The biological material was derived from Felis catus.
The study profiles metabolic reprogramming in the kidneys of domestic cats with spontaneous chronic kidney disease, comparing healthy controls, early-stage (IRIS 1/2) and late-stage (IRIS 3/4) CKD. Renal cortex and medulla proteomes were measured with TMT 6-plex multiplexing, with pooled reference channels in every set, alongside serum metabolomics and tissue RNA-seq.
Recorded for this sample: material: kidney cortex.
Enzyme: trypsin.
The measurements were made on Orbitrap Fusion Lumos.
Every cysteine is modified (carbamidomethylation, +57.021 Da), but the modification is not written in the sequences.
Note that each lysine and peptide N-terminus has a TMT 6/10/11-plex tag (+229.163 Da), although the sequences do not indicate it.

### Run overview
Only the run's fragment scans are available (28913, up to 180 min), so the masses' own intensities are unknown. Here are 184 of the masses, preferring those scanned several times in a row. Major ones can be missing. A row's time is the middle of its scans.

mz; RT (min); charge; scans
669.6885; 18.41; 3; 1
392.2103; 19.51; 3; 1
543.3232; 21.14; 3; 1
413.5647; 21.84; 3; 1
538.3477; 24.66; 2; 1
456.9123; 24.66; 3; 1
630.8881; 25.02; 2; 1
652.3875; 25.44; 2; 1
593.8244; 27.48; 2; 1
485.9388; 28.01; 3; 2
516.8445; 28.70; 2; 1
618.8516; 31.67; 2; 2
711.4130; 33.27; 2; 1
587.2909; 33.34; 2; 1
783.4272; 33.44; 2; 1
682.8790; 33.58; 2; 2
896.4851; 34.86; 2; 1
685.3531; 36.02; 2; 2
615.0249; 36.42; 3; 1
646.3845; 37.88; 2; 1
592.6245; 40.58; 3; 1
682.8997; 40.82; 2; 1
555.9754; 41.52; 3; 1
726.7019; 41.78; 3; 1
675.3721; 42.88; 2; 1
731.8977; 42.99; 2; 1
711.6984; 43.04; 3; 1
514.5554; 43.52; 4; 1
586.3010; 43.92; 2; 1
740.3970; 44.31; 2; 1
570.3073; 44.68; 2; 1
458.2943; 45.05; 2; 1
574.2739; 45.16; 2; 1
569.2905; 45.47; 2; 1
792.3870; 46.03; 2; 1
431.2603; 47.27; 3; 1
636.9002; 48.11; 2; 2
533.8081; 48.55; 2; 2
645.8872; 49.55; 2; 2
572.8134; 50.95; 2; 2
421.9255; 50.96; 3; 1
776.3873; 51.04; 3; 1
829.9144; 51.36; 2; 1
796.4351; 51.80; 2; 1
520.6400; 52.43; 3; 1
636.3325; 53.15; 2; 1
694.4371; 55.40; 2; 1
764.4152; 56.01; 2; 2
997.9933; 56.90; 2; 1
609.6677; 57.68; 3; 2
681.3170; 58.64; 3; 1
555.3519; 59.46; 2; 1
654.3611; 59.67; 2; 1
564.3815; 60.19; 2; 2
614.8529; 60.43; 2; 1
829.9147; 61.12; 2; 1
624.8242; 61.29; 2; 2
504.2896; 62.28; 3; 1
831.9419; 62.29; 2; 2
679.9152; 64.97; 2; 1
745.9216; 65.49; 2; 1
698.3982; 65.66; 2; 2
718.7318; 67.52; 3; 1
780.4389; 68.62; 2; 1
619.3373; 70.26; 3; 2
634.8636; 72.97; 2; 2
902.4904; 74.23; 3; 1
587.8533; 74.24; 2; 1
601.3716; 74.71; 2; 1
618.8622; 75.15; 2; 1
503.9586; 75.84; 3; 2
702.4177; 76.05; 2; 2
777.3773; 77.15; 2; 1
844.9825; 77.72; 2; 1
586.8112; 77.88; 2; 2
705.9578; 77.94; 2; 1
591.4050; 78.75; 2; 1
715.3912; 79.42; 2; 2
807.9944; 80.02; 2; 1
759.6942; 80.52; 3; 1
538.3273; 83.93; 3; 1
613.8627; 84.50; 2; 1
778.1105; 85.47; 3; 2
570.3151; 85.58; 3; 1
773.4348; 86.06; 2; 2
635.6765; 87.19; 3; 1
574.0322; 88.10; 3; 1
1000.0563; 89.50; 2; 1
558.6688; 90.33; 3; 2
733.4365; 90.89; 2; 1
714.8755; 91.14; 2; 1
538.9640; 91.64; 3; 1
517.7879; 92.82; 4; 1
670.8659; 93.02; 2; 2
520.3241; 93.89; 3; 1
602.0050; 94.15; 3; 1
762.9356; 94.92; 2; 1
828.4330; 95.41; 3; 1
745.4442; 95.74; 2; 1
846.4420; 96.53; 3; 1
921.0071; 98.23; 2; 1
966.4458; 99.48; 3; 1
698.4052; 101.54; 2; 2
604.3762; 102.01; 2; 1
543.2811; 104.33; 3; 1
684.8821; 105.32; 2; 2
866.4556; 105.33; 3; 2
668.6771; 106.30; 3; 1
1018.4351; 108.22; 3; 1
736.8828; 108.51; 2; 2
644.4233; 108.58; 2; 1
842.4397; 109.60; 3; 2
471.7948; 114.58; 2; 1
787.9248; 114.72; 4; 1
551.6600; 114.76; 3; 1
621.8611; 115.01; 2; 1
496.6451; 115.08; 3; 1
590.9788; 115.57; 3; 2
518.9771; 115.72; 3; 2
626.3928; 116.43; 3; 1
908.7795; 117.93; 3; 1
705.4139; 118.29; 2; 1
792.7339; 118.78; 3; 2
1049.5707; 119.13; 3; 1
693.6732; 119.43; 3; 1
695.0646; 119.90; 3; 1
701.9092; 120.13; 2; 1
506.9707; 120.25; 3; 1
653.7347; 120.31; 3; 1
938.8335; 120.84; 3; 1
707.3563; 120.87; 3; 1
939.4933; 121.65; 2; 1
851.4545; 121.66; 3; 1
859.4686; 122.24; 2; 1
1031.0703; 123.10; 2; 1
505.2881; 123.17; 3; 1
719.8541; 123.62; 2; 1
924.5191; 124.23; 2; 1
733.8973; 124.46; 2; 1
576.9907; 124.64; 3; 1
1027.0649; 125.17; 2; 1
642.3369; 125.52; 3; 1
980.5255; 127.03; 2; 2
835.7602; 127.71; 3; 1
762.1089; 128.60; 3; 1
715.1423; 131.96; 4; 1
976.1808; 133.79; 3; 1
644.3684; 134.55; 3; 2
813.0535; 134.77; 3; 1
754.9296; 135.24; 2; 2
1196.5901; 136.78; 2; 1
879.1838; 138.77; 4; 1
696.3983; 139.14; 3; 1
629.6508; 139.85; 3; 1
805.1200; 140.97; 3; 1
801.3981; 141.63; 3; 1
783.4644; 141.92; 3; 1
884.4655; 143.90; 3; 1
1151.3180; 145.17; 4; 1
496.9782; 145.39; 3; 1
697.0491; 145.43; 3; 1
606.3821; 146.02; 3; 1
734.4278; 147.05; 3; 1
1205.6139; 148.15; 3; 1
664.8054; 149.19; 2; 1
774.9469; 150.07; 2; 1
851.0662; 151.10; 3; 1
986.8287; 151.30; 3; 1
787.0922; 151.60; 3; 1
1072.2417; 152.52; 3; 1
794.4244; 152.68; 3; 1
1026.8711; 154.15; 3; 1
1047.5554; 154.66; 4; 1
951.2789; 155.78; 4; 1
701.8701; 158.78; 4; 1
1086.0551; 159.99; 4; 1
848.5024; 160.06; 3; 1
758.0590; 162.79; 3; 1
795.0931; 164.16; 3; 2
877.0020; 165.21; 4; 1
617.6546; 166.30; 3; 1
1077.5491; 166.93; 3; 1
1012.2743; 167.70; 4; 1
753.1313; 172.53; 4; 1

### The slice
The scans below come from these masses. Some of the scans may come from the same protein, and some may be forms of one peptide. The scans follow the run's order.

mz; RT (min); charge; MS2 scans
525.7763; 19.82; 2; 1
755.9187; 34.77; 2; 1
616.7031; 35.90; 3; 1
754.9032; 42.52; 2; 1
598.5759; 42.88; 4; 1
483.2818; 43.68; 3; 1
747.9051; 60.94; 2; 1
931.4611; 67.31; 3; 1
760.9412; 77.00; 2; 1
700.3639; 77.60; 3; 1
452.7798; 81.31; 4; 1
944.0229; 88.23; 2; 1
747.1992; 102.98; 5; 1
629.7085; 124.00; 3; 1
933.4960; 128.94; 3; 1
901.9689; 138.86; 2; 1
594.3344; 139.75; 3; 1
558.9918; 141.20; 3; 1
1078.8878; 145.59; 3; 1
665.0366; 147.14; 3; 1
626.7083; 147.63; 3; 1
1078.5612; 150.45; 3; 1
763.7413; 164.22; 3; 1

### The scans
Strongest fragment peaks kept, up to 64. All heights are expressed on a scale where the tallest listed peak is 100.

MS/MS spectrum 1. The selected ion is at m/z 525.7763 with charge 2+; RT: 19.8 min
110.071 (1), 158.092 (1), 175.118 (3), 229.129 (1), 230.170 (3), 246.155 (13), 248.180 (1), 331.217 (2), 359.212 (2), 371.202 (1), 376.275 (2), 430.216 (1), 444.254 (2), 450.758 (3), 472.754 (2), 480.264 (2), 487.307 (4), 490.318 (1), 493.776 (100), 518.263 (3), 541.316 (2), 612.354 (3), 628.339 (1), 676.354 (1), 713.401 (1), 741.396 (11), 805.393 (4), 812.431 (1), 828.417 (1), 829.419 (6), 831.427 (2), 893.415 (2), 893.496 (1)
Fragment ions: 175.118 is y1 +R | 246.155 is y2 +A | 359.212 is b1 +E | 676.354 is b4 +M(ox)VA | 805.393 is b5 +E | 158.092 is y1-NH3 | 229.129 is y2-NH3 | 628.339 is y6-CH4SO | 541.316 is b3-CH4SO | 612.354 is b4-CH4SO | 741.396 is b5-CH4SO | 812.431 is b6-CH4SO | 331.217 is a1 | 493.776 is parent-CH4SO++ | 230.170 is cleaved tag
Proposed peptide: EM(ox)VAEAR (99%)
Source protein: Trans-1,2-dihydrobenzene-1,2-diol dehydrogenase (BAX, A0ABI7Y8B6)

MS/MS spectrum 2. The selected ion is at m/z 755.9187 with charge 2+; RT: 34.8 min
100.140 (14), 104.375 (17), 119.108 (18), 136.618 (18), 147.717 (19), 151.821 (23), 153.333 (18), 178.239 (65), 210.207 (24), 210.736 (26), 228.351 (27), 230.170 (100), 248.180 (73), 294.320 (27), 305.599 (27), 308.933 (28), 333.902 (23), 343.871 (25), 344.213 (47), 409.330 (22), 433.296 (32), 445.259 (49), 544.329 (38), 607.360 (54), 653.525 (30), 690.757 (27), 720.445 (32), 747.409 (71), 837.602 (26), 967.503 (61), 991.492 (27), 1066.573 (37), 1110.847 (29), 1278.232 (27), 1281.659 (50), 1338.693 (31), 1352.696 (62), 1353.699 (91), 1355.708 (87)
Fragment ions: 433.296 is y2 +GK | 607.360 is y4 +SS | 720.445 is y5 +L | 967.503 is y7 +CS | 1066.573 is y8 +V | 344.213 is b1 +N | 445.259 is b2 +T | 544.329 is b3 +V | 747.409 is parent-NH3++ | 230.170 is cleaved tag
Proposed peptide: NTVCSLSSGK (99%)
Source protein: Phospholipase A2 activating protein (PLAA, A0ABI7YV21)

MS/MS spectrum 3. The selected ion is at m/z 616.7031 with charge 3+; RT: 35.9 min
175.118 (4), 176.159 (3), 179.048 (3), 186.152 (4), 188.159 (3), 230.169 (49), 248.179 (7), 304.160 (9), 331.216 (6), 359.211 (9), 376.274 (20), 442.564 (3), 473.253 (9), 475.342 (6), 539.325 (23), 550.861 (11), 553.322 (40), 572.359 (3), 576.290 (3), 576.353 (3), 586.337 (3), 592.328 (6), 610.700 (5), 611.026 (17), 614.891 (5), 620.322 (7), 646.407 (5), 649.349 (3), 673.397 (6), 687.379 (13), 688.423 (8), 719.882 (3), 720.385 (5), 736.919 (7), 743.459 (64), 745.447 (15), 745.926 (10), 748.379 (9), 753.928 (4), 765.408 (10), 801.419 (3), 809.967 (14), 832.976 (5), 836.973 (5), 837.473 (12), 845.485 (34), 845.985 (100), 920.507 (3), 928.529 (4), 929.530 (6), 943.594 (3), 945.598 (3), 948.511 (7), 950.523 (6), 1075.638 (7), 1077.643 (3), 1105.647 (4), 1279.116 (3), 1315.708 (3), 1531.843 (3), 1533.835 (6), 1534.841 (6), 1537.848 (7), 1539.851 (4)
Fragment ions: 376.274 is y1 +K | 475.342 is y2 +V | 646.407 is y4 +GN | 743.459 is y5 +P | 550.861 is y6++ +K | 614.891 is y7++ +Q | 688.423 is y8++ +F | 745.447 is y9++ +N | 359.211 is b1 +E | 473.253 is b2 +N | 620.322 is b3 +F | 748.379 is b4 +Q | 1105.647 is b5 +K | 553.322 is b5++ | 687.379 is b8++ +PGN | 736.919 is b9++ +V | 572.359 is y3-NH3 | 331.216 is a1 | 592.328 is a3 | 720.385 is a4 | 1077.643 is a5 | 610.700 is parent-H2O+++ | 611.026 is parent-NH3+++ | 230.169 is cleaved tag
Proposed peptide: ENFQKPGNVK (99%)
Source protein: MICOS complex subunit (APOO, A0ABI7VXA9)

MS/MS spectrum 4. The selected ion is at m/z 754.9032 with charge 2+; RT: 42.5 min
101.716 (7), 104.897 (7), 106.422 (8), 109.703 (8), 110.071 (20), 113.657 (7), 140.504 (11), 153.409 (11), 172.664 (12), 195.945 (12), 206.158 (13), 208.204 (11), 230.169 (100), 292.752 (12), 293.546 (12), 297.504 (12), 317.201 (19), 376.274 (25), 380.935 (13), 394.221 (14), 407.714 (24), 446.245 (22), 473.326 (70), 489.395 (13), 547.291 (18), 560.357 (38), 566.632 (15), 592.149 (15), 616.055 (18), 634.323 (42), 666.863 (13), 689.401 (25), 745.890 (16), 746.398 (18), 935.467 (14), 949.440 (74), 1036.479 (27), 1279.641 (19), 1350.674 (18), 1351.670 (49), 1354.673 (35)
Fragment ions: 376.274 is y1 +K | 473.326 is y2 +P | 560.357 is y3 +S | 689.401 is y4 +E | 317.201 is b1 +S | 446.245 is b2 +E | 547.291 is b3 +T | 634.323 is b4 +S | 949.440 is b6 +WE | 1036.479 is b7 +S | 745.890 is parent-H2O++ | 230.169 is cleaved tag | 746.398 is parent-H2O++ M+1
Proposed peptide: SETSWESPK (99%)
Source protein: Metadherin (MTDH, A0ABI7ZI33)

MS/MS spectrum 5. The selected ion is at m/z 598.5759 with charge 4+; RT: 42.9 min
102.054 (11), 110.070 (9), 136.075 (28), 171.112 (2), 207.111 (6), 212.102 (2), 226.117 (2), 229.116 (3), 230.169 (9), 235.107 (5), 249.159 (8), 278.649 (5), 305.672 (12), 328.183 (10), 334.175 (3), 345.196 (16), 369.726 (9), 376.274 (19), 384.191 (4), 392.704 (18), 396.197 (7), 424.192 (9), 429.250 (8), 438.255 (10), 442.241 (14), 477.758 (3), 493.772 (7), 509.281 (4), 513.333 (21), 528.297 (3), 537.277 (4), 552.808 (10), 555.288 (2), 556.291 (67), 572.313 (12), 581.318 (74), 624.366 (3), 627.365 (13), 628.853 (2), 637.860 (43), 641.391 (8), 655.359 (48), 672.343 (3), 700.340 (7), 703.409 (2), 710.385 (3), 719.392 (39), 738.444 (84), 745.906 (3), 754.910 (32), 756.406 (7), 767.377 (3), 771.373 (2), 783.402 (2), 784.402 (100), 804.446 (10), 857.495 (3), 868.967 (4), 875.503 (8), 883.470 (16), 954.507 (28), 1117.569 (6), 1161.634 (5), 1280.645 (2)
Fragment ions: 376.274 is y1 +K | 513.333 is y2 +H | 641.391 is y3 +Q | 738.444 is y4 +P | 369.726 is y4++ | 875.503 is y5 +H | 438.255 is y5++ | 552.808 is y7++ +TQ | 1161.634 is y8 +G | 581.318 is y8++ | 637.860 is y9++ +I | 719.392 is y10++ +Y | 754.910 is y11++ +A | 804.446 is y12++ +V | 868.967 is y13++ +E | 345.196 is b1 +D | 556.291 is b3 +PN | 655.359 is b4 +V | 784.402 is b5 +E | 883.470 is b6 +V | 954.507 is b7 +A | 1117.569 is b8 +Y | 624.366 is y3-NH3 | 493.772 is y6-NH3++ | 572.313 is y8-H2O++ | 628.853 is y9-H2O++ | 710.385 is y10-H2O++ | 745.906 is y11-H2O++ | 767.377 is b5-NH3 | 528.297 is a3 | 627.365 is a4 | 756.406 is a5 | 171.112 is internal VA | 207.111 is internal AY-CO | 212.102 is internal PN | 226.117 is internal PQ | 229.116 is internal VE | 235.107 is internal AY | 328.183 is internal VEV | 334.175 is internal VAY | 424.192 is internal GTQH | 102.054 is immonium E | 110.070 is immonium H | 136.075 is immonium Y | 230.169 is cleaved tag
Proposed peptide: DPNVEVAYIGTQHPQHK (99%)
Source protein: Trans-1,2-dihydrobenzene-1,2-diol dehydrogenase (BAX, A0ABI7Y8B6)

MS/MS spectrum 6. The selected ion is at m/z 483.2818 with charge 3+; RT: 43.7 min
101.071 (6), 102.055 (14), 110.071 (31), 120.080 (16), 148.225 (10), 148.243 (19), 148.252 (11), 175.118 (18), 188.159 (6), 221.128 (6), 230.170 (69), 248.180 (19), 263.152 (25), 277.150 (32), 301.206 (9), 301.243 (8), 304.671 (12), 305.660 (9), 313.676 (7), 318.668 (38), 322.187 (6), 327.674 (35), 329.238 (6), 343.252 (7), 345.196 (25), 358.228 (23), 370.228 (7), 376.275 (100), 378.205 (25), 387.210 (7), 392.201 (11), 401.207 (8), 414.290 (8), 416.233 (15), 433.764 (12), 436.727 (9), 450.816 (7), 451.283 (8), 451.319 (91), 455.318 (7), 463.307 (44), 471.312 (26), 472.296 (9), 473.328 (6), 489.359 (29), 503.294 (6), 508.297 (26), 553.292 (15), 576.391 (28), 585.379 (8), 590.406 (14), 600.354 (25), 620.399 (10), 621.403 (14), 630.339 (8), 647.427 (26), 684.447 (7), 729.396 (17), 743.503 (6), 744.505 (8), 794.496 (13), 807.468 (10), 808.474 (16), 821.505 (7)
Fragment ions: 376.275 is y1 +K | 463.307 is y2 +S | 576.391 is y3 +L | 647.427 is y4 +A | 794.496 is y5 +F | 345.196 is b1 +D | 416.233 is b2 +A | 553.292 is b3 +H | 277.150 is b3++ | 327.674 is b4++ +T | 401.207 is b5++ +F | 436.727 is b6++ +A | 318.668 is b4-H2O++ | 392.201 is b5-H2O++ | 110.071 is immonium H | 120.080 is immonium F | 230.170 is cleaved tag
Proposed peptide: DAHTFALSK (99%)
Source protein: Rho GTPase-activating protein 35 (ARHGAP35, A0ABI8AFX5)

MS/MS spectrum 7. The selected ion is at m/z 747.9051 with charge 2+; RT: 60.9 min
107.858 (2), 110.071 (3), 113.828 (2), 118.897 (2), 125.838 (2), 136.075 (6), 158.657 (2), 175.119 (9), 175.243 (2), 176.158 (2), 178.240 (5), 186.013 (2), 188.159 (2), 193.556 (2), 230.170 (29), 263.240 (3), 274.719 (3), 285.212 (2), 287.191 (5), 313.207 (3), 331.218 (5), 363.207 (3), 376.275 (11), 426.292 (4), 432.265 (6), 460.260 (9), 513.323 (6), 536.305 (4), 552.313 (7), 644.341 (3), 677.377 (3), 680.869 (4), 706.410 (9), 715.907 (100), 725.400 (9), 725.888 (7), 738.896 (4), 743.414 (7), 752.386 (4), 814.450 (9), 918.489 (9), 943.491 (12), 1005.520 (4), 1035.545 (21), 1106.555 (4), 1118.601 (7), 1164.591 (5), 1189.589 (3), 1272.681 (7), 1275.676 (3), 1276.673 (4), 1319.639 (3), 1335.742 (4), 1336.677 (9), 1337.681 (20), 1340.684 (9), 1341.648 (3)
Fragment ions: 175.119 is y1 +R | 552.313 is y4 +YTI | 752.386 is y6 +AE | 1035.545 is y9 +PSV | 1164.591 is y10 +E | 331.218 is b1 +T | 460.260 is b2 +E | 644.341 is b4 +PS | 743.414 is b5 +V | 814.450 is b6 +A | 943.491 is b7 +E | 1106.555 is b8 +Y | 725.400 is b5-H2O | 1189.589 is b9-H2O | 432.265 is a2 | 738.896 is parent-H2O++ | 136.075 is immonium Y | 230.170 is cleaved tag
Proposed peptide: TEPSVAEYTIR (99%)
Source protein: DnaJ homolog subfamily C member 3 (DNAJC3, A0ABI7Y6E4)

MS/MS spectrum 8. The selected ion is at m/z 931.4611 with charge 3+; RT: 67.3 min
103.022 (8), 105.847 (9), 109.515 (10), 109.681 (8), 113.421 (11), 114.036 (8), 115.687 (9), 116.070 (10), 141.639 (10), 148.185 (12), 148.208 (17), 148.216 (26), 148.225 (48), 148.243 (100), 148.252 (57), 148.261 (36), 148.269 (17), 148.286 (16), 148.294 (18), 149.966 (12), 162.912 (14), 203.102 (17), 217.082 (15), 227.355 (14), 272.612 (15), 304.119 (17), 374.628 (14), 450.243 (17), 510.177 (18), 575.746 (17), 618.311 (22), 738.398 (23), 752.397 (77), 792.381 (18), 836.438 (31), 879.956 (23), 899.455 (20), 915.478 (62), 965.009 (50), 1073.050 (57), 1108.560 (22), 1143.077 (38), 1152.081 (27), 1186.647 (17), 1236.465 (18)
Fragment ions: 116.070 is y1 +P | 203.102 is y2 +S | 618.311 is b3 +VCE | 792.381 is b5 +SS | 752.397 is b10++ | 836.438 is b12++ +PA | 879.956 is b13++ +S | 915.478 is b14++ +A | 965.009 is b15++ +V | 1073.050 is b17++ +TD | 1108.560 is b18++ +A | 1152.081 is b19++ +S | 1143.077 is b19-H2O++ | 217.082 is internal ES
Proposed peptide: VCESSPAGEKPASAVTDASASESP (99%)
Source protein: PDZ GRASP-type domain-containing protein (GORASP2, A0ABI7YVC2)

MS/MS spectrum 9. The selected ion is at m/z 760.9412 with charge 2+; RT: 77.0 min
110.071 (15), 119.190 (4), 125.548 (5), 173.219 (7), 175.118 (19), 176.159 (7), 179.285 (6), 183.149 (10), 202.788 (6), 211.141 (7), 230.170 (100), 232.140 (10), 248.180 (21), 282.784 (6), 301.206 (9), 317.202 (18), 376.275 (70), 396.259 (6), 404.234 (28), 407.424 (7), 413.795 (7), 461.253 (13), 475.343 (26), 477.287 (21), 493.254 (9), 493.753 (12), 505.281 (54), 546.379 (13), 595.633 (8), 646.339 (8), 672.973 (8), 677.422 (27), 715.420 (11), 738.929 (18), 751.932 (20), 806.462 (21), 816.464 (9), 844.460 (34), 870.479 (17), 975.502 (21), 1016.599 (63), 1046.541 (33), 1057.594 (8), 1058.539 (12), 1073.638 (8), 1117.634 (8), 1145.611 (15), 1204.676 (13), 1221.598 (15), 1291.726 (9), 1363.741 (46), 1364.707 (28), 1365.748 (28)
Fragment ions: 376.275 is y1 +K | 475.343 is y2 +V | 546.379 is y3 +A | 677.422 is y4 +M | 806.462 is y5 +E | 1016.599 is y7 +PI | 1204.676 is y9 +ST | 317.202 is b1 +S | 404.234 is b2 +S | 505.281 is b3 +T | 715.420 is b5 +PI | 844.460 is b6 +E | 975.502 is b7 +M | 1046.541 is b8 +A | 1145.611 is b9 +V | 477.287 is a3 | 816.464 is a6 | 751.932 is parent-H2O++ | 230.170 is cleaved tag
Proposed peptide: SSTPIEMAVK (99%)
Source protein: CTP synthase (CTPS2, A0ABI7W2S4)

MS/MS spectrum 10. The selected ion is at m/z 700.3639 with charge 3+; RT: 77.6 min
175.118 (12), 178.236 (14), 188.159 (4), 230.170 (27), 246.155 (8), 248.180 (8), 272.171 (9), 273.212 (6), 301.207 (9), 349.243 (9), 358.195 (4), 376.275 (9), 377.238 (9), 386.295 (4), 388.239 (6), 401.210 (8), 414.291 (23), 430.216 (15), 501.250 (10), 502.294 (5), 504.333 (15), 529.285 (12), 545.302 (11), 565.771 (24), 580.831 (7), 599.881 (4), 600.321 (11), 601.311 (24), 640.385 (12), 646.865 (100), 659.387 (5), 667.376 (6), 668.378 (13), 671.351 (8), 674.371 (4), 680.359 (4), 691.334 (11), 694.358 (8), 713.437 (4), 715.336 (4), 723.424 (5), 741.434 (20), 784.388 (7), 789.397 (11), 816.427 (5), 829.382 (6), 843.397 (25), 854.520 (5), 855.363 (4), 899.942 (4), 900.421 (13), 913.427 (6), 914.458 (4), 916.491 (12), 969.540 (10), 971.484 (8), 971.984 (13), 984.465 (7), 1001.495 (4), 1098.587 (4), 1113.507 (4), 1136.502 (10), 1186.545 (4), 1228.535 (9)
Fragment ions: 175.118 is y1 +R | 272.171 is y2 +P | 401.210 is y6++ | 1001.495 is y8 +AE | 501.250 is y8++ | 565.771 is y9++ +E | 843.397 is y14++ | 899.942 is y15++ +L | 301.207 is b1 +A | 414.291 is b2 +L | 640.385 is b4 +PE | 741.434 is b5 +T | 854.520 is b6 +I | 969.540 is b7 +D | 1098.587 is b8 +E | 914.458 is b14++ | 784.388 is y6-NH3 | 913.427 is y7-NH3 | 984.465 is y8-NH3 | 1113.507 is y9-NH3 | 1228.535 is y10-NH3 | 723.424 is b5-H2O | 273.212 is a1 | 386.295 is a2 | 713.437 is a5 | 694.358 is parent-H2O+++ | 230.170 is cleaved tag
Proposed peptide: ALPETIDEAENMQRPR (99%)
Source protein: Major facilitator superfamily (MFS) profile domain-containing protein (SLC22A2, A0ABI7ZJU0)

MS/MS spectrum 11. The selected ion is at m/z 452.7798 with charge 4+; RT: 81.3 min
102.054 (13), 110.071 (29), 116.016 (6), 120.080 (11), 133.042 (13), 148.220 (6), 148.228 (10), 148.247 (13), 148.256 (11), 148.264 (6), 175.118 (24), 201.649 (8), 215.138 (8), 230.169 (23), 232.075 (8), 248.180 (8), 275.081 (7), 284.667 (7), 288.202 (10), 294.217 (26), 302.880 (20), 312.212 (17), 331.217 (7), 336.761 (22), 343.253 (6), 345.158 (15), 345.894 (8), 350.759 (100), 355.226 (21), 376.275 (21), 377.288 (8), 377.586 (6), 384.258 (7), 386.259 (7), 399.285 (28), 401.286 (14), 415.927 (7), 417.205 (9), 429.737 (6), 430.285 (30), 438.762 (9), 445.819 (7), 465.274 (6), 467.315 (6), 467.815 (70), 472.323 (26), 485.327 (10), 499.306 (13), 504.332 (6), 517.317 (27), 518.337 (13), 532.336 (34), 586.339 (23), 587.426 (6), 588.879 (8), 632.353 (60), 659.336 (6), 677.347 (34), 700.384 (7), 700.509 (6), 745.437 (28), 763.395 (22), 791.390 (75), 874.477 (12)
Fragment ions: 175.118 is y1 +R | 288.202 is y2 +I | 401.286 is y3 +L | 472.323 is y4 +A | 632.353 is y5 +C | 745.437 is y6 +L | 874.477 is y7 +E | 587.426 is b1 +K | 294.217 is b1++ | 700.509 is b2 +L | 350.759 is b2++ | 399.285 is b3++ +P | 467.815 is b4++ +H | 312.212 is b4+++ | 532.336 is b5++ +E | 355.226 is b5+++ | 588.879 is b6++ +L | 384.258 is y3-NH3 | 232.075 is internal CA | 345.158 is internal LCA | 102.054 is immonium E | 110.071 is immonium H | 133.042 is immonium C(cam) | 230.169 is cleaved tag
Proposed peptide: KLPHELCALIR (99%)
Source protein: Alpha-MPP (PMPCA, A0ABI8A4T2)

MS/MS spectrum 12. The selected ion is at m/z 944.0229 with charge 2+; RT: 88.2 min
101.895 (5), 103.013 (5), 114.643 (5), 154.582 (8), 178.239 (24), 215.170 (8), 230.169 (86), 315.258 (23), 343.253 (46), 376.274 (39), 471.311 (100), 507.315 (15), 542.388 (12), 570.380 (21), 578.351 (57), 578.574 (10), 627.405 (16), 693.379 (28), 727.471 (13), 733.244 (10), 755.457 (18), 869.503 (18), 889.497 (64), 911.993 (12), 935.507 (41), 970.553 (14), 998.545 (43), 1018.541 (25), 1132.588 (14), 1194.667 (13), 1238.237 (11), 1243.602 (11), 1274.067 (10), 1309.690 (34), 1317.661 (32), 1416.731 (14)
Fragment ions: 376.274 is y1 +K | 507.315 is y2 +M | 578.351 is y3 +A | 693.379 is y4 +D | 889.497 is y6 +PV | 1018.541 is y7 +E | 1132.588 is y8 +N | 1317.661 is y10 +GQ | 1416.731 is y11 +V | 343.253 is b1 +I | 471.311 is b2 +Q | 570.380 is b3 +V | 627.405 is b4 +G | 755.457 is b5 +Q | 869.503 is b6 +N | 998.545 is b7 +E | 1194.667 is b9 +PV | 1309.690 is b10 +D | 315.258 is a1 | 542.388 is a3 | 970.553 is a7 | 935.507 is parent-NH3++ | 230.169 is cleaved tag
Proposed peptide: IQVGQNEPVDAMK (99%)
Source protein: Fatty acid hydroxylase domain-containing protein (FAXDC2, A0ABI7X008)

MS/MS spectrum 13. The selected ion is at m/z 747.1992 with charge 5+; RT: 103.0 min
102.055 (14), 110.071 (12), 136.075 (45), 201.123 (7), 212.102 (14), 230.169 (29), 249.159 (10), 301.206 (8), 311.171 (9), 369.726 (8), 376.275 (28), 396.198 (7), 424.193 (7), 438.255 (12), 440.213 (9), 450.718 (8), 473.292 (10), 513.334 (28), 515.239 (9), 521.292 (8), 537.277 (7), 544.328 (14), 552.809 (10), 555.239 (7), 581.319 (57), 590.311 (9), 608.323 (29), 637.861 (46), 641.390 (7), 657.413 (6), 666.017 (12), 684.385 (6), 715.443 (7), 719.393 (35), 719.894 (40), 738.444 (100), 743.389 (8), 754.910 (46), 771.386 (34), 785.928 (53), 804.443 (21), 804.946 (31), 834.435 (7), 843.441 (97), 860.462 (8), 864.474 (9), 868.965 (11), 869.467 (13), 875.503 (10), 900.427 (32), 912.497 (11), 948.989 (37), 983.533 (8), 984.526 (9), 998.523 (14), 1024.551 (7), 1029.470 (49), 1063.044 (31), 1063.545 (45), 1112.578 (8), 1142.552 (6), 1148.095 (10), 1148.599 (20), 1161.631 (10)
Against scan 5, this peptide measures about 1340.69 Da heavier. Shared peaks include that scan's y7++, y8, y8++, y9++, y10++, y11++, y12++ and y13++.
Fragment ions: 376.275 is y1 +K | 513.334 is y2 +H | 641.390 is y3 +Q | 738.444 is y4 +P | 369.726 is y4++ | 875.503 is y5 +H | 438.255 is y5++ | 552.809 is y7++ +TQ | 1161.631 is y8 +G | 581.319 is y8++ | 637.861 is y9++ +I | 719.393 is y10++ +Y | 754.910 is y11++ +A | 804.443 is y12++ +V | 868.965 is y13++ +E | 301.206 is b1 +A | 521.292 is b3 +YG | 608.323 is b4 +S | 771.386 is b5 +Y | 900.427 is b6 +E | 1029.470 is b7 +E | 1142.552 is b8 +L | 785.928 is b10++ +AK | 843.441 is b11++ +D | 948.989 is b13++ +PN | 998.523 is b14++ +V | 1063.044 is b15++ +E | 1112.578 is b16++ +V | 1148.095 is b17++ +A | 590.311 is b4-H2O | 834.435 is b11-H2O++ | 743.389 is a5 | 212.102 is internal PN | 311.171 is internal PNV | 424.193 is internal GTQH | 440.213 is internal PNVE | 473.292 is internal KD | 544.328 is internal AKD | 657.413 is internal LAKD | 684.385 is internal KDPN | 102.055 is immonium E | 110.071 is immonium H | 136.075 is immonium Y | 230.169 is cleaved tag | 719.894 is y10++ M+1 | 804.946 is y12++ M+1 | 869.467 is y13++ M+1 | 1063.545 is b15++ M+1 | 1148.599 is b17++ M+1
Proposed peptide: AYGSYEELAKDPNVEVAYIGTQHPQHK (99%)
Source protein: Trans-1,2-dihydrobenzene-1,2-diol dehydrogenase (BAX, A0ABI7Y8B6)

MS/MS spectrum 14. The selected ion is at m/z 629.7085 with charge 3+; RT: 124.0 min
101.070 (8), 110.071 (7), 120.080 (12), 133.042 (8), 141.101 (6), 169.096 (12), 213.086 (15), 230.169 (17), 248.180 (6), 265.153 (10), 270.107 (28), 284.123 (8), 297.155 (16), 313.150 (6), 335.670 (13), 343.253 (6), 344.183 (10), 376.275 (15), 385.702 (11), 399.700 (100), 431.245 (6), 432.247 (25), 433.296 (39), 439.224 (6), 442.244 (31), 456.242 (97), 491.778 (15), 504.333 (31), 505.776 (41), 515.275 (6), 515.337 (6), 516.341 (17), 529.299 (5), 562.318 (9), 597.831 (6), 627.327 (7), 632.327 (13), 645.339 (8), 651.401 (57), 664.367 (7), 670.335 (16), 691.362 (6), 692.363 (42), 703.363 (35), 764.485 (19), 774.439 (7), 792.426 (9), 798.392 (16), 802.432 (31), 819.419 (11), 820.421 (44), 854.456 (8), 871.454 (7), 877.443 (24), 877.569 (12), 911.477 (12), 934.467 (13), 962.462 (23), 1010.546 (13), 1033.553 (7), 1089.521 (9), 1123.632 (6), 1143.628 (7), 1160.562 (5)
Fragment ions: 376.275 is y1 +K | 433.296 is y2 +G | 504.333 is y3 +A | 651.401 is y4 +F | 764.485 is y5 +I | 877.569 is y6 +L | 670.335 is b4 | 335.670 is b4++ | 798.392 is b5 +Q | 399.700 is b5++ | 911.477 is b6 +L | 456.242 is b6++ | 1010.546 is b7 +V | 505.776 is b7++ | 1123.632 is b8 +L | 562.318 is b8++ | 101.070 is immonium Q | 110.071 is immonium H | 120.080 is immonium F | 230.169 is cleaved tag
Proposed peptide: SHTDQLVLIFAGK (99%)
Source protein: Ubiquitin-like domain-containing protein (UBQLN1, A0ABI7WJ91)

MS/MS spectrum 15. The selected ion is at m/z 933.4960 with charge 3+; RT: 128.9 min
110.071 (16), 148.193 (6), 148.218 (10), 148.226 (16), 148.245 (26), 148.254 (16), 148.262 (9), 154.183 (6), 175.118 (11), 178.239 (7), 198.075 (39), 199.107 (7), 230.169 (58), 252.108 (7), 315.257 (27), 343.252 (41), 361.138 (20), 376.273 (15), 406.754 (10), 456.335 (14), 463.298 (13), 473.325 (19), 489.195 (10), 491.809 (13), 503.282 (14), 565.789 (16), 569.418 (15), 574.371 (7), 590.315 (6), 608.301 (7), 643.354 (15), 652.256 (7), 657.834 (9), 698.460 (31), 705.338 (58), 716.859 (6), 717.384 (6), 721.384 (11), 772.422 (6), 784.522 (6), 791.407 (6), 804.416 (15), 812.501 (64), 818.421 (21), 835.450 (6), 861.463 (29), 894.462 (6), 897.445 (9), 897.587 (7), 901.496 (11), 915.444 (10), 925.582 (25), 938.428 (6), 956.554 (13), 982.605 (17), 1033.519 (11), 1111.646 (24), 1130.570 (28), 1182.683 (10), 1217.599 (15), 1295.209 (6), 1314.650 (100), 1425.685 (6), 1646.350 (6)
Fragment ions: 175.118 is y1 +R | 717.384 is y6 | 804.416 is y7 +S | 1033.519 is y9 +TQ | 1130.570 is y10 +P | 565.789 is y10++ | 1217.599 is y11 +S | 1314.650 is y12 +P | 657.834 is y12++ | 343.252 is b1 +I | 456.335 is b2 +L | 569.418 is b3 +L | 698.460 is b4 +E | 812.501 is b5 +N | 925.582 is b6 +L | 982.605 is b7 +G | 1111.646 is b8 +E | 1182.683 is b9 +A | 915.444 is y8-NH3 | 1425.685 is y13-NH3 | 315.257 is a1 | 897.587 is a6 | 199.107 is internal PT | 230.169 is cleaved tag
Proposed peptide: ILLENLGEASSQPSPTQSTQEAIR (99%)
Source protein: Vacuolar protein sorting 13 homolog C (VPS13C, A0ABI7ZRU8)

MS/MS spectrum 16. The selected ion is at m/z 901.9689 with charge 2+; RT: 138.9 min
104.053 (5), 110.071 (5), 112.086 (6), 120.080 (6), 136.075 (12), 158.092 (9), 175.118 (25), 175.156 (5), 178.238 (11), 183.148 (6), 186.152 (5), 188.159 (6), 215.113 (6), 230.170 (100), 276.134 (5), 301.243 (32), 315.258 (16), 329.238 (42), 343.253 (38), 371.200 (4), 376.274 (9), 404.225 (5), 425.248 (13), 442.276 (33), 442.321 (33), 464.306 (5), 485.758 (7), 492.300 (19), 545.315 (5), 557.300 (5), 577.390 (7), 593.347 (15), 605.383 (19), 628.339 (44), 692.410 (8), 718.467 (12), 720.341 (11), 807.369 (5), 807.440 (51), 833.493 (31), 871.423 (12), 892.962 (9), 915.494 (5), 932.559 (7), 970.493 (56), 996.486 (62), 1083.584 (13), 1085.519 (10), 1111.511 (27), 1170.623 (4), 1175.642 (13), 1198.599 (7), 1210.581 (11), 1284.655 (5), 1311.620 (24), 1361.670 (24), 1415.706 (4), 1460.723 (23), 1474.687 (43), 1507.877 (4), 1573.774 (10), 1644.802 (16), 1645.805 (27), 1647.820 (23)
Fragment ions: 175.118 is y1 +R | 720.341 is y7 | 996.486 is y9 +YL | 1111.511 is y10 +D | 1210.581 is y11 +V | 1311.620 is y12 +T | 1474.687 is y13 +Y | 329.238 is b1 +V | 492.300 is b2 +Y | 593.347 is b3 +T | 692.410 is b4 +V | 807.440 is b5 +D | 970.493 is b6 +Y | 1083.584 is b7 +L | 1170.623 is b8 +S | 1284.655 is b9 +N | 1415.706 is b10 +M | 158.092 is y1-NH3 | 215.113 is y2-NH3 | 371.200 is y4-NH3 | 301.243 is a1 | 464.306 is a2 | 892.962 is parent-H2O++ | 104.053 is immonium M | 112.086 is immonium R-NH3 | 136.075 is immonium Y | 230.170 is cleaved tag
Proposed peptide: VYTVDYLSNMVGGR (99%)
Source protein: Bleomycin hydrolase (BLMH, A0ABI8A9U7)

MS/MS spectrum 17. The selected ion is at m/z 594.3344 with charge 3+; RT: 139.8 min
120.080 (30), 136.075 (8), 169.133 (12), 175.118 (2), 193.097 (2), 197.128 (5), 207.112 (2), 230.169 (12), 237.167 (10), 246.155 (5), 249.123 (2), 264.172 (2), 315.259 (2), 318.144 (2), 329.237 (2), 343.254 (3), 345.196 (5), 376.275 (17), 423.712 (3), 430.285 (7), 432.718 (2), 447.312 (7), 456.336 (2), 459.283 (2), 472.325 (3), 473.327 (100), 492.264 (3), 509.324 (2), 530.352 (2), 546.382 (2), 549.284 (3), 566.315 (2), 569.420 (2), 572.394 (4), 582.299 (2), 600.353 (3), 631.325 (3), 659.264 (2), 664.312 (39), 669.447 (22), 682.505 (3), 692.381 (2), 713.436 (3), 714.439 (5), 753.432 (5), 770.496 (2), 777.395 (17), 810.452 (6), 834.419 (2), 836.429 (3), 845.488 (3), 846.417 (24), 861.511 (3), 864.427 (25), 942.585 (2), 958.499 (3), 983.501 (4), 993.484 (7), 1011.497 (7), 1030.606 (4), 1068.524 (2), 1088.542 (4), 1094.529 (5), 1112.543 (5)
Fragment ions: 376.275 is y1 +K | 473.327 is y2 +P | 237.167 is y2++ | 572.394 is y3 +V | 669.447 is y4 +P | 770.496 is y5 +T | 459.283 is y6++ +F | 345.196 is b1 +D | 492.264 is b2 +F | 549.284 is b3 +G | 664.312 is b4 +D | 777.395 is b5 +L | 864.427 is b6 +S | 1011.497 is b7 +F | 1112.543 is b8 +T | 846.417 is b6-H2O | 993.484 is b7-H2O | 1094.529 is b8-H2O | 836.429 is a6 | 983.501 is a7 | 169.133 is internal PV-CO | 197.128 is internal PV | 249.123 is internal FT | 120.080 is immonium F | 230.169 is cleaved tag
Proposed peptide: DFGDLSFTPVPK (99%)
Source protein: Arginase (ARG2, A0ABI7YR48)

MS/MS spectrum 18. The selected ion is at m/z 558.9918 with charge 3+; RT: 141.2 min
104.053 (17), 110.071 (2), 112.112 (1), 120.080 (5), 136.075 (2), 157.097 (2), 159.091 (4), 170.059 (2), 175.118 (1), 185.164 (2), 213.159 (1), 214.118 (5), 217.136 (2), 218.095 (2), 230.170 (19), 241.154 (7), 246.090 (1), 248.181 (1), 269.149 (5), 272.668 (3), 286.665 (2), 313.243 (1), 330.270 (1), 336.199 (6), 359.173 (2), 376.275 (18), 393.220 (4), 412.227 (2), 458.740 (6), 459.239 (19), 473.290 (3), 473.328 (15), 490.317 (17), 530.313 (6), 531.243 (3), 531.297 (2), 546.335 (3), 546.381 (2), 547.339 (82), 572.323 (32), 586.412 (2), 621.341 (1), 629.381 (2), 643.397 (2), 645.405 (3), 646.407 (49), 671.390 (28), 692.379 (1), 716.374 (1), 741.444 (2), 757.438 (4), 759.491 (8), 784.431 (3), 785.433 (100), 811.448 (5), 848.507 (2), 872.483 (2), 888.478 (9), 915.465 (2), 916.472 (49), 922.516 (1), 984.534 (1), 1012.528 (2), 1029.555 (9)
Fragment ions: 376.275 is y1 +K | 490.317 is y2 +N | 547.339 is y3 +G | 646.407 is y4 +V | 759.491 is y5 +L | 459.239 is b2 +ND | 572.323 is b3 +I | 671.390 is b4 +V | 785.433 is b5 +N | 916.472 is b6 +M | 1029.555 is b7 +L | 473.290 is y2-NH3 | 530.313 is y3-NH3 | 629.381 is y4-NH3 | 1012.528 is b7-NH3 | 643.397 is a4 | 757.438 is a5 | 888.478 is a6 | 157.097 is internal VG | 185.164 is internal IV-CO | 213.159 is internal IV | 214.118 is internal VN | 218.095 is internal NM-CO | 246.090 is internal NM | 359.173 is internal NML | 104.053 is immonium M | 230.170 is cleaved tag
Proposed peptide: NDIVNMLVGNK (99%)
Source protein: Ras-related protein Rab-18 (RAB18, A0ABI7XQJ9)

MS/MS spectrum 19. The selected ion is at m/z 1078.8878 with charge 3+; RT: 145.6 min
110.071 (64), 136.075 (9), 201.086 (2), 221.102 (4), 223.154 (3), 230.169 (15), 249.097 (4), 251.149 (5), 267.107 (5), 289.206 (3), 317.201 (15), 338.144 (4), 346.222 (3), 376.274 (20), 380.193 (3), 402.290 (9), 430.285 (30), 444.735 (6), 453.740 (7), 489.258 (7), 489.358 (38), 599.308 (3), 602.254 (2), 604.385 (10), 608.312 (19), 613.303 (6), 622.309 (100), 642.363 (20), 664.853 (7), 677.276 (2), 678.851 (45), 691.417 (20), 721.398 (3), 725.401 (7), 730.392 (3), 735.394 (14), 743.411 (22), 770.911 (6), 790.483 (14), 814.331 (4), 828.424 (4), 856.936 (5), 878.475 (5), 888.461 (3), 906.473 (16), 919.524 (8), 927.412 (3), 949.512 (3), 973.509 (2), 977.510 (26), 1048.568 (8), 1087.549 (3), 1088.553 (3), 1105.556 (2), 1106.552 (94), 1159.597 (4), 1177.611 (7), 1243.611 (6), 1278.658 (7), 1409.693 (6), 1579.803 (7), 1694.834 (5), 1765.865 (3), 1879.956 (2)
Fragment ions: 376.274 is y1 +K | 489.358 is y2 +I | 604.385 is y3 +D | 691.417 is y4 +S | 790.483 is y5 +V | 919.524 is y6 +E | 1048.568 is y7 +E | 1177.611 is y8 +E | 1278.658 is y9 +T | 1409.693 is y10 +M | 1579.803 is y12 +GL | 1694.834 is y13 +N(deam) | 1765.865 is y14 +A | 317.201 is b1 +S | 430.285 is b2 +I | 642.363 is b4 +PD | 743.411 is b5 +T | 906.473 is b6 +Y | 977.510 is b7 +A | 1106.552 is b8 +E | 1243.611 is b9 +H | 622.309 is b9++ | 678.851 is b10++ +L | 735.394 is b11++ +I | 770.911 is b12++ +A | 828.424 is b13++ +N(deam) | 856.936 is b14++ +G | 1159.597 is y8-H2O | 725.401 is b5-H2O | 888.461 is b6-H2O | 613.303 is b9-H2O++ | 289.206 is a1 | 402.290 is a2 | 878.475 is a6 | 949.512 is a7 | 201.086 is internal AE | 223.154 is internal HL-CO | 249.097 is internal EH-H2O | 251.149 is internal HL | 267.107 is internal EH | 338.144 is internal AEH | 380.193 is internal EHL | 677.276 is internal PDTYAE | 110.071 is immonium H | 136.075 is immonium Y | 230.169 is cleaved tag
Proposed peptide: SIPDTYAEHLIAN(deam)GLMTEEEVSDIK (99%)
Source protein: 2-oxoadipate dehydrogenase complex component E1 (DHTKD1, A0ABI7Y358)

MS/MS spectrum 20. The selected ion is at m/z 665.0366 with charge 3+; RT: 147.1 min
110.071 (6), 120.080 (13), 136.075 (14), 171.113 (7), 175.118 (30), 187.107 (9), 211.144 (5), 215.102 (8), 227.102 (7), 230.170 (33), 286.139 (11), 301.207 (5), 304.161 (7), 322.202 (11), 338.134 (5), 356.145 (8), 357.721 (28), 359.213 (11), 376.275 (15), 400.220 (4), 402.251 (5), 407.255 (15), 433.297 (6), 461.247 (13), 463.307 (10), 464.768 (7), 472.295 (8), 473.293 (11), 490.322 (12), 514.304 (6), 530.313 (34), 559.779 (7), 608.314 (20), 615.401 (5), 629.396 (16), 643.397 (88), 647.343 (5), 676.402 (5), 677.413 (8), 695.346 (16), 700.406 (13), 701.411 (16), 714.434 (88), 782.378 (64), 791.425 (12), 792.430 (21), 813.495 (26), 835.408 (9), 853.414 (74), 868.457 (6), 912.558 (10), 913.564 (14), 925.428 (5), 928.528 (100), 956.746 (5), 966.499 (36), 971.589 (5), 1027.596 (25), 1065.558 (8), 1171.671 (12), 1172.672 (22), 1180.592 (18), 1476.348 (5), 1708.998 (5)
Fragment ions: 175.118 is y1 +R | 461.247 is y4 +GQT | 608.314 is y5 +F | 695.346 is y6 +S | 782.378 is y7 +S | 853.414 is y8 +A | 966.499 is y9 +I | 1065.558 is y10 +V | 1180.592 is y11 +D | 301.207 is b1 +A | 402.251 is b2 +T | 473.293 is b3 +A | 530.313 is b4 +G | 643.397 is b5 +L | 714.434 is b6 +A | 813.495 is b7 +V | 928.528 is b8 +D | 1027.596 is b9 +V | 835.408 is y8-H2O | 615.401 is a5 | 171.113 is internal GL | 187.107 is internal VD-CO | 215.102 is internal VD | 286.139 is internal AVD | 120.080 is immonium F | 230.170 is cleaved tag
Proposed peptide: ATAGLAVDVIASSFGQTR (99%)
Source protein: Arginase (ARG2, A0ABI7YR48)

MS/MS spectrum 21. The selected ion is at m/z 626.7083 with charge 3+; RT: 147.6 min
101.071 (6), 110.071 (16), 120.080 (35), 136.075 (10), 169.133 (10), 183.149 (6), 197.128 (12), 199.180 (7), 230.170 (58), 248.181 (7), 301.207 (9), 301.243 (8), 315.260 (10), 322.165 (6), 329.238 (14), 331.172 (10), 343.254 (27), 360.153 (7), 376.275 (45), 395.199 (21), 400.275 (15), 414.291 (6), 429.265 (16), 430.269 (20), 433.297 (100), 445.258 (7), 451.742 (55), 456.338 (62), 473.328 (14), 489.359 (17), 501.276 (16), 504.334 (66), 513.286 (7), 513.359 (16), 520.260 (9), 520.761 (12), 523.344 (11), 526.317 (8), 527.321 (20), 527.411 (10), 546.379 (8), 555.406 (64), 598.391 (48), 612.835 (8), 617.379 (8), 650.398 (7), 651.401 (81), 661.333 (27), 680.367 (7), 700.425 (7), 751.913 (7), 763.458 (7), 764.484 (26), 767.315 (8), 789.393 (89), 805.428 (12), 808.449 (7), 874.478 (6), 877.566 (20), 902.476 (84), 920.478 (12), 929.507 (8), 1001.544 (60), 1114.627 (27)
Fragment ions: 376.275 is y1 +K | 433.297 is y2 +G | 504.334 is y3 +A | 651.401 is y4 +F | 764.484 is y5 +I | 877.566 is y6 +L | 445.258 is b2 +SQ | 661.333 is b4 +TD | 789.393 is b5 +Q | 902.476 is b6 +L | 1001.544 is b7 +V | 1114.627 is b8 +L | 874.478 is a6 | 101.071 is immonium Q | 120.080 is immonium F | 230.170 is cleaved tag
Proposed peptide: SQTDQLVLIFAGK (99%)
Source protein: a variant or close relative of Ubiquitin-like domain-containing protein (UBQLN1, A0ABI7WJ91)

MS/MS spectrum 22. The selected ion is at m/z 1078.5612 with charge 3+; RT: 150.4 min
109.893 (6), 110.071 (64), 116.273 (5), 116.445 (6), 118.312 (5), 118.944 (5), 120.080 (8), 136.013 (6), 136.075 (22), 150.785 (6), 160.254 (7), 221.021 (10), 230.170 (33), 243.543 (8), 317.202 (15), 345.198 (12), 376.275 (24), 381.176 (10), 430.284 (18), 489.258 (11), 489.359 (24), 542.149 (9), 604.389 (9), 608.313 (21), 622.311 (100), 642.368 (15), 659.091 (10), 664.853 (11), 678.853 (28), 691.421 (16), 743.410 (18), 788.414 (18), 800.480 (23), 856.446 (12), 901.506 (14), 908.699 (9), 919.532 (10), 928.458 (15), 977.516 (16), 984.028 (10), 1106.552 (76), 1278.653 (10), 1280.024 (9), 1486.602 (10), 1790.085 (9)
Compared with scan 19, this peptide measures about 0.98 Da lighter. Recurring here: scan 19's b9++, b10++, y1, y2, y3, y4, y6 and y9. Shifted by that mass, divided by the ion's charge: that scan's b14++ to 856.446.
Fragment ions: 376.275 is y1 +K | 489.359 is y2 +I | 604.389 is y3 +D | 691.421 is y4 +S | 919.532 is y6 +EV | 1278.653 is y9 +TEE | 317.202 is b1 +S | 430.284 is b2 +I | 642.368 is b4 +PD | 743.410 is b5 +T | 977.516 is b7 +YA | 1106.552 is b8 +E | 622.311 is b9++ +H | 678.853 is b10++ +L | 856.446 is b14++ | 901.506 is y6-H2O | 110.071 is immonium H | 136.075 is immonium Y | 230.170 is cleaved tag
Proposed peptide: SIPDTYAEHLIANGLMTEEEVSDIK (99%)
Source protein: 2-oxoadipate dehydrogenase complex component E1 (DHTKD1, A0ABI7Y358)

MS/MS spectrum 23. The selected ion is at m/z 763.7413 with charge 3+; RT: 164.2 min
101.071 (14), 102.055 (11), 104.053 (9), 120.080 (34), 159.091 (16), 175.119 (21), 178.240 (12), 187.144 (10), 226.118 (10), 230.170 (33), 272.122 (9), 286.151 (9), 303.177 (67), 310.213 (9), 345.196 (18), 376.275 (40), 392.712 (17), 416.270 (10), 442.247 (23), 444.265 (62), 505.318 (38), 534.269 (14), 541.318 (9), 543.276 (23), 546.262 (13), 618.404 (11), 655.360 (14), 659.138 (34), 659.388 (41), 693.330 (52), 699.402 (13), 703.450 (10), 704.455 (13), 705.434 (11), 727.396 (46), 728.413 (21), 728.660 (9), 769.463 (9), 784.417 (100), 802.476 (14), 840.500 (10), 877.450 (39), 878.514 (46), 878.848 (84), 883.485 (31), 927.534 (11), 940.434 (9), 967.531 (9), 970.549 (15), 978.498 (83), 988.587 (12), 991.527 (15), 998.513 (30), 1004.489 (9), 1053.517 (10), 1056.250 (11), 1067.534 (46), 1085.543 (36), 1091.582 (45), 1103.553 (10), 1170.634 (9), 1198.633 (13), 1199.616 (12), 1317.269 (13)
Fragment ions: 175.119 is y1 +R | 303.177 is y2 +Q | 546.262 is y4 +QD | 693.330 is y5 +F | 877.450 is y7 +LA | 978.498 is y8 +T | 1091.582 is y9 +I | 345.196 is b1 +D | 444.265 is b2 +V | 541.318 is b3 +P | 727.396 is b4 +W | 784.417 is b5 +G | 883.485 is b6 +V | 998.513 is b7 +D | 1085.543 is b8 +S | 1198.633 is b9 +L | 286.151 is y2-NH3 | 1067.534 is b8-H2O | 416.270 is a2 | 699.402 is a4 | 1170.634 is a9 | 272.122 is internal GVD | 101.071 is immonium Q | 120.080 is immonium F | 159.091 is immonium W | 230.170 is cleaved tag
Proposed peptide: DVPWGVDSLITLAFQDQR (99%)
Source protein: Fascin (FSCN1, A0ABI7WIB9)

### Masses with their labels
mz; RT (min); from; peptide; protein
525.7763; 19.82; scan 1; EM(ox)VAEAR; BAX
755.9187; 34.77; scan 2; NTVCSLSSGK; PLAA
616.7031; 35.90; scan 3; ENFQKPGNVK; APOO
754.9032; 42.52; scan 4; SETSWESPK; MTDH
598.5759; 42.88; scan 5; DPNVEVAYIGTQHPQHK; BAX
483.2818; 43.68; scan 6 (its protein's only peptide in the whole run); DAHTFALSK; ARHGAP35 (rests on one peptide)
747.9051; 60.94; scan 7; TEPSVAEYTIR; DNAJC3
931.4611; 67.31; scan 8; VCESSPAGEKPASAVTDASASESP; GORASP2
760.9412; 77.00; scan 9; SSTPIEMAVK; CTPS2
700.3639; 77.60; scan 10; ALPETIDEAENMQRPR; SLC22A2
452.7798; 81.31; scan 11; KLPHELCALIR; PMPCA
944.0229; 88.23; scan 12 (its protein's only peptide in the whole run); IQVGQNEPVDAMK; FAXDC2 (rests on one peptide)
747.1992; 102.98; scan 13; AYGSYEELAKDPNVEVAYIGTQHPQHK; BAX
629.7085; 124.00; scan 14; SHTDQLVLIFAGK; UBQLN1
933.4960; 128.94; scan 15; ILLENLGEASSQPSPTQSTQEAIR; VPS13C
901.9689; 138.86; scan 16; VYTVDYLSNMVGGR; BLMH
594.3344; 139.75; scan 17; DFGDLSFTPVPK; ARG2
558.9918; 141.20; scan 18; NDIVNMLVGNK; RAB18
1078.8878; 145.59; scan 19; SIPDTYAEHLIAN(deam)GLMTEEEVSDIK; DHTKD1
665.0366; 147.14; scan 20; ATAGLAVDVIASSFGQTR; ARG2
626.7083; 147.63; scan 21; SQTDQLVLIFAGK; a variant or close relative of UBQLN1
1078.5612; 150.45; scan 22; SIPDTYAEHLIANGLMTEEEVSDIK; DHTKD1
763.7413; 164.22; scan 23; DVPWGVDSLITLAFQDQR; FSCN1

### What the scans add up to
- Scans 1, 5 and 13: 3 peptides of Trans-1,2-dihydrobenzene-1,2-diol dehydrogenase (BAX, A0ABI7Y8B6). These scans cover residues 54-80 and 108-114 of its 335 residues.
- Scans 14 and 21: 2 peptides of Ubiquitin-like domain-containing protein (UBQLN1, A0ABI7WJ91) or of its close relatives.
- Scans 17 and 20: 2 peptides of Arginase (ARG2, A0ABI7YR48). These scans cover residues 67-78 and 310-327 of its 354 residues.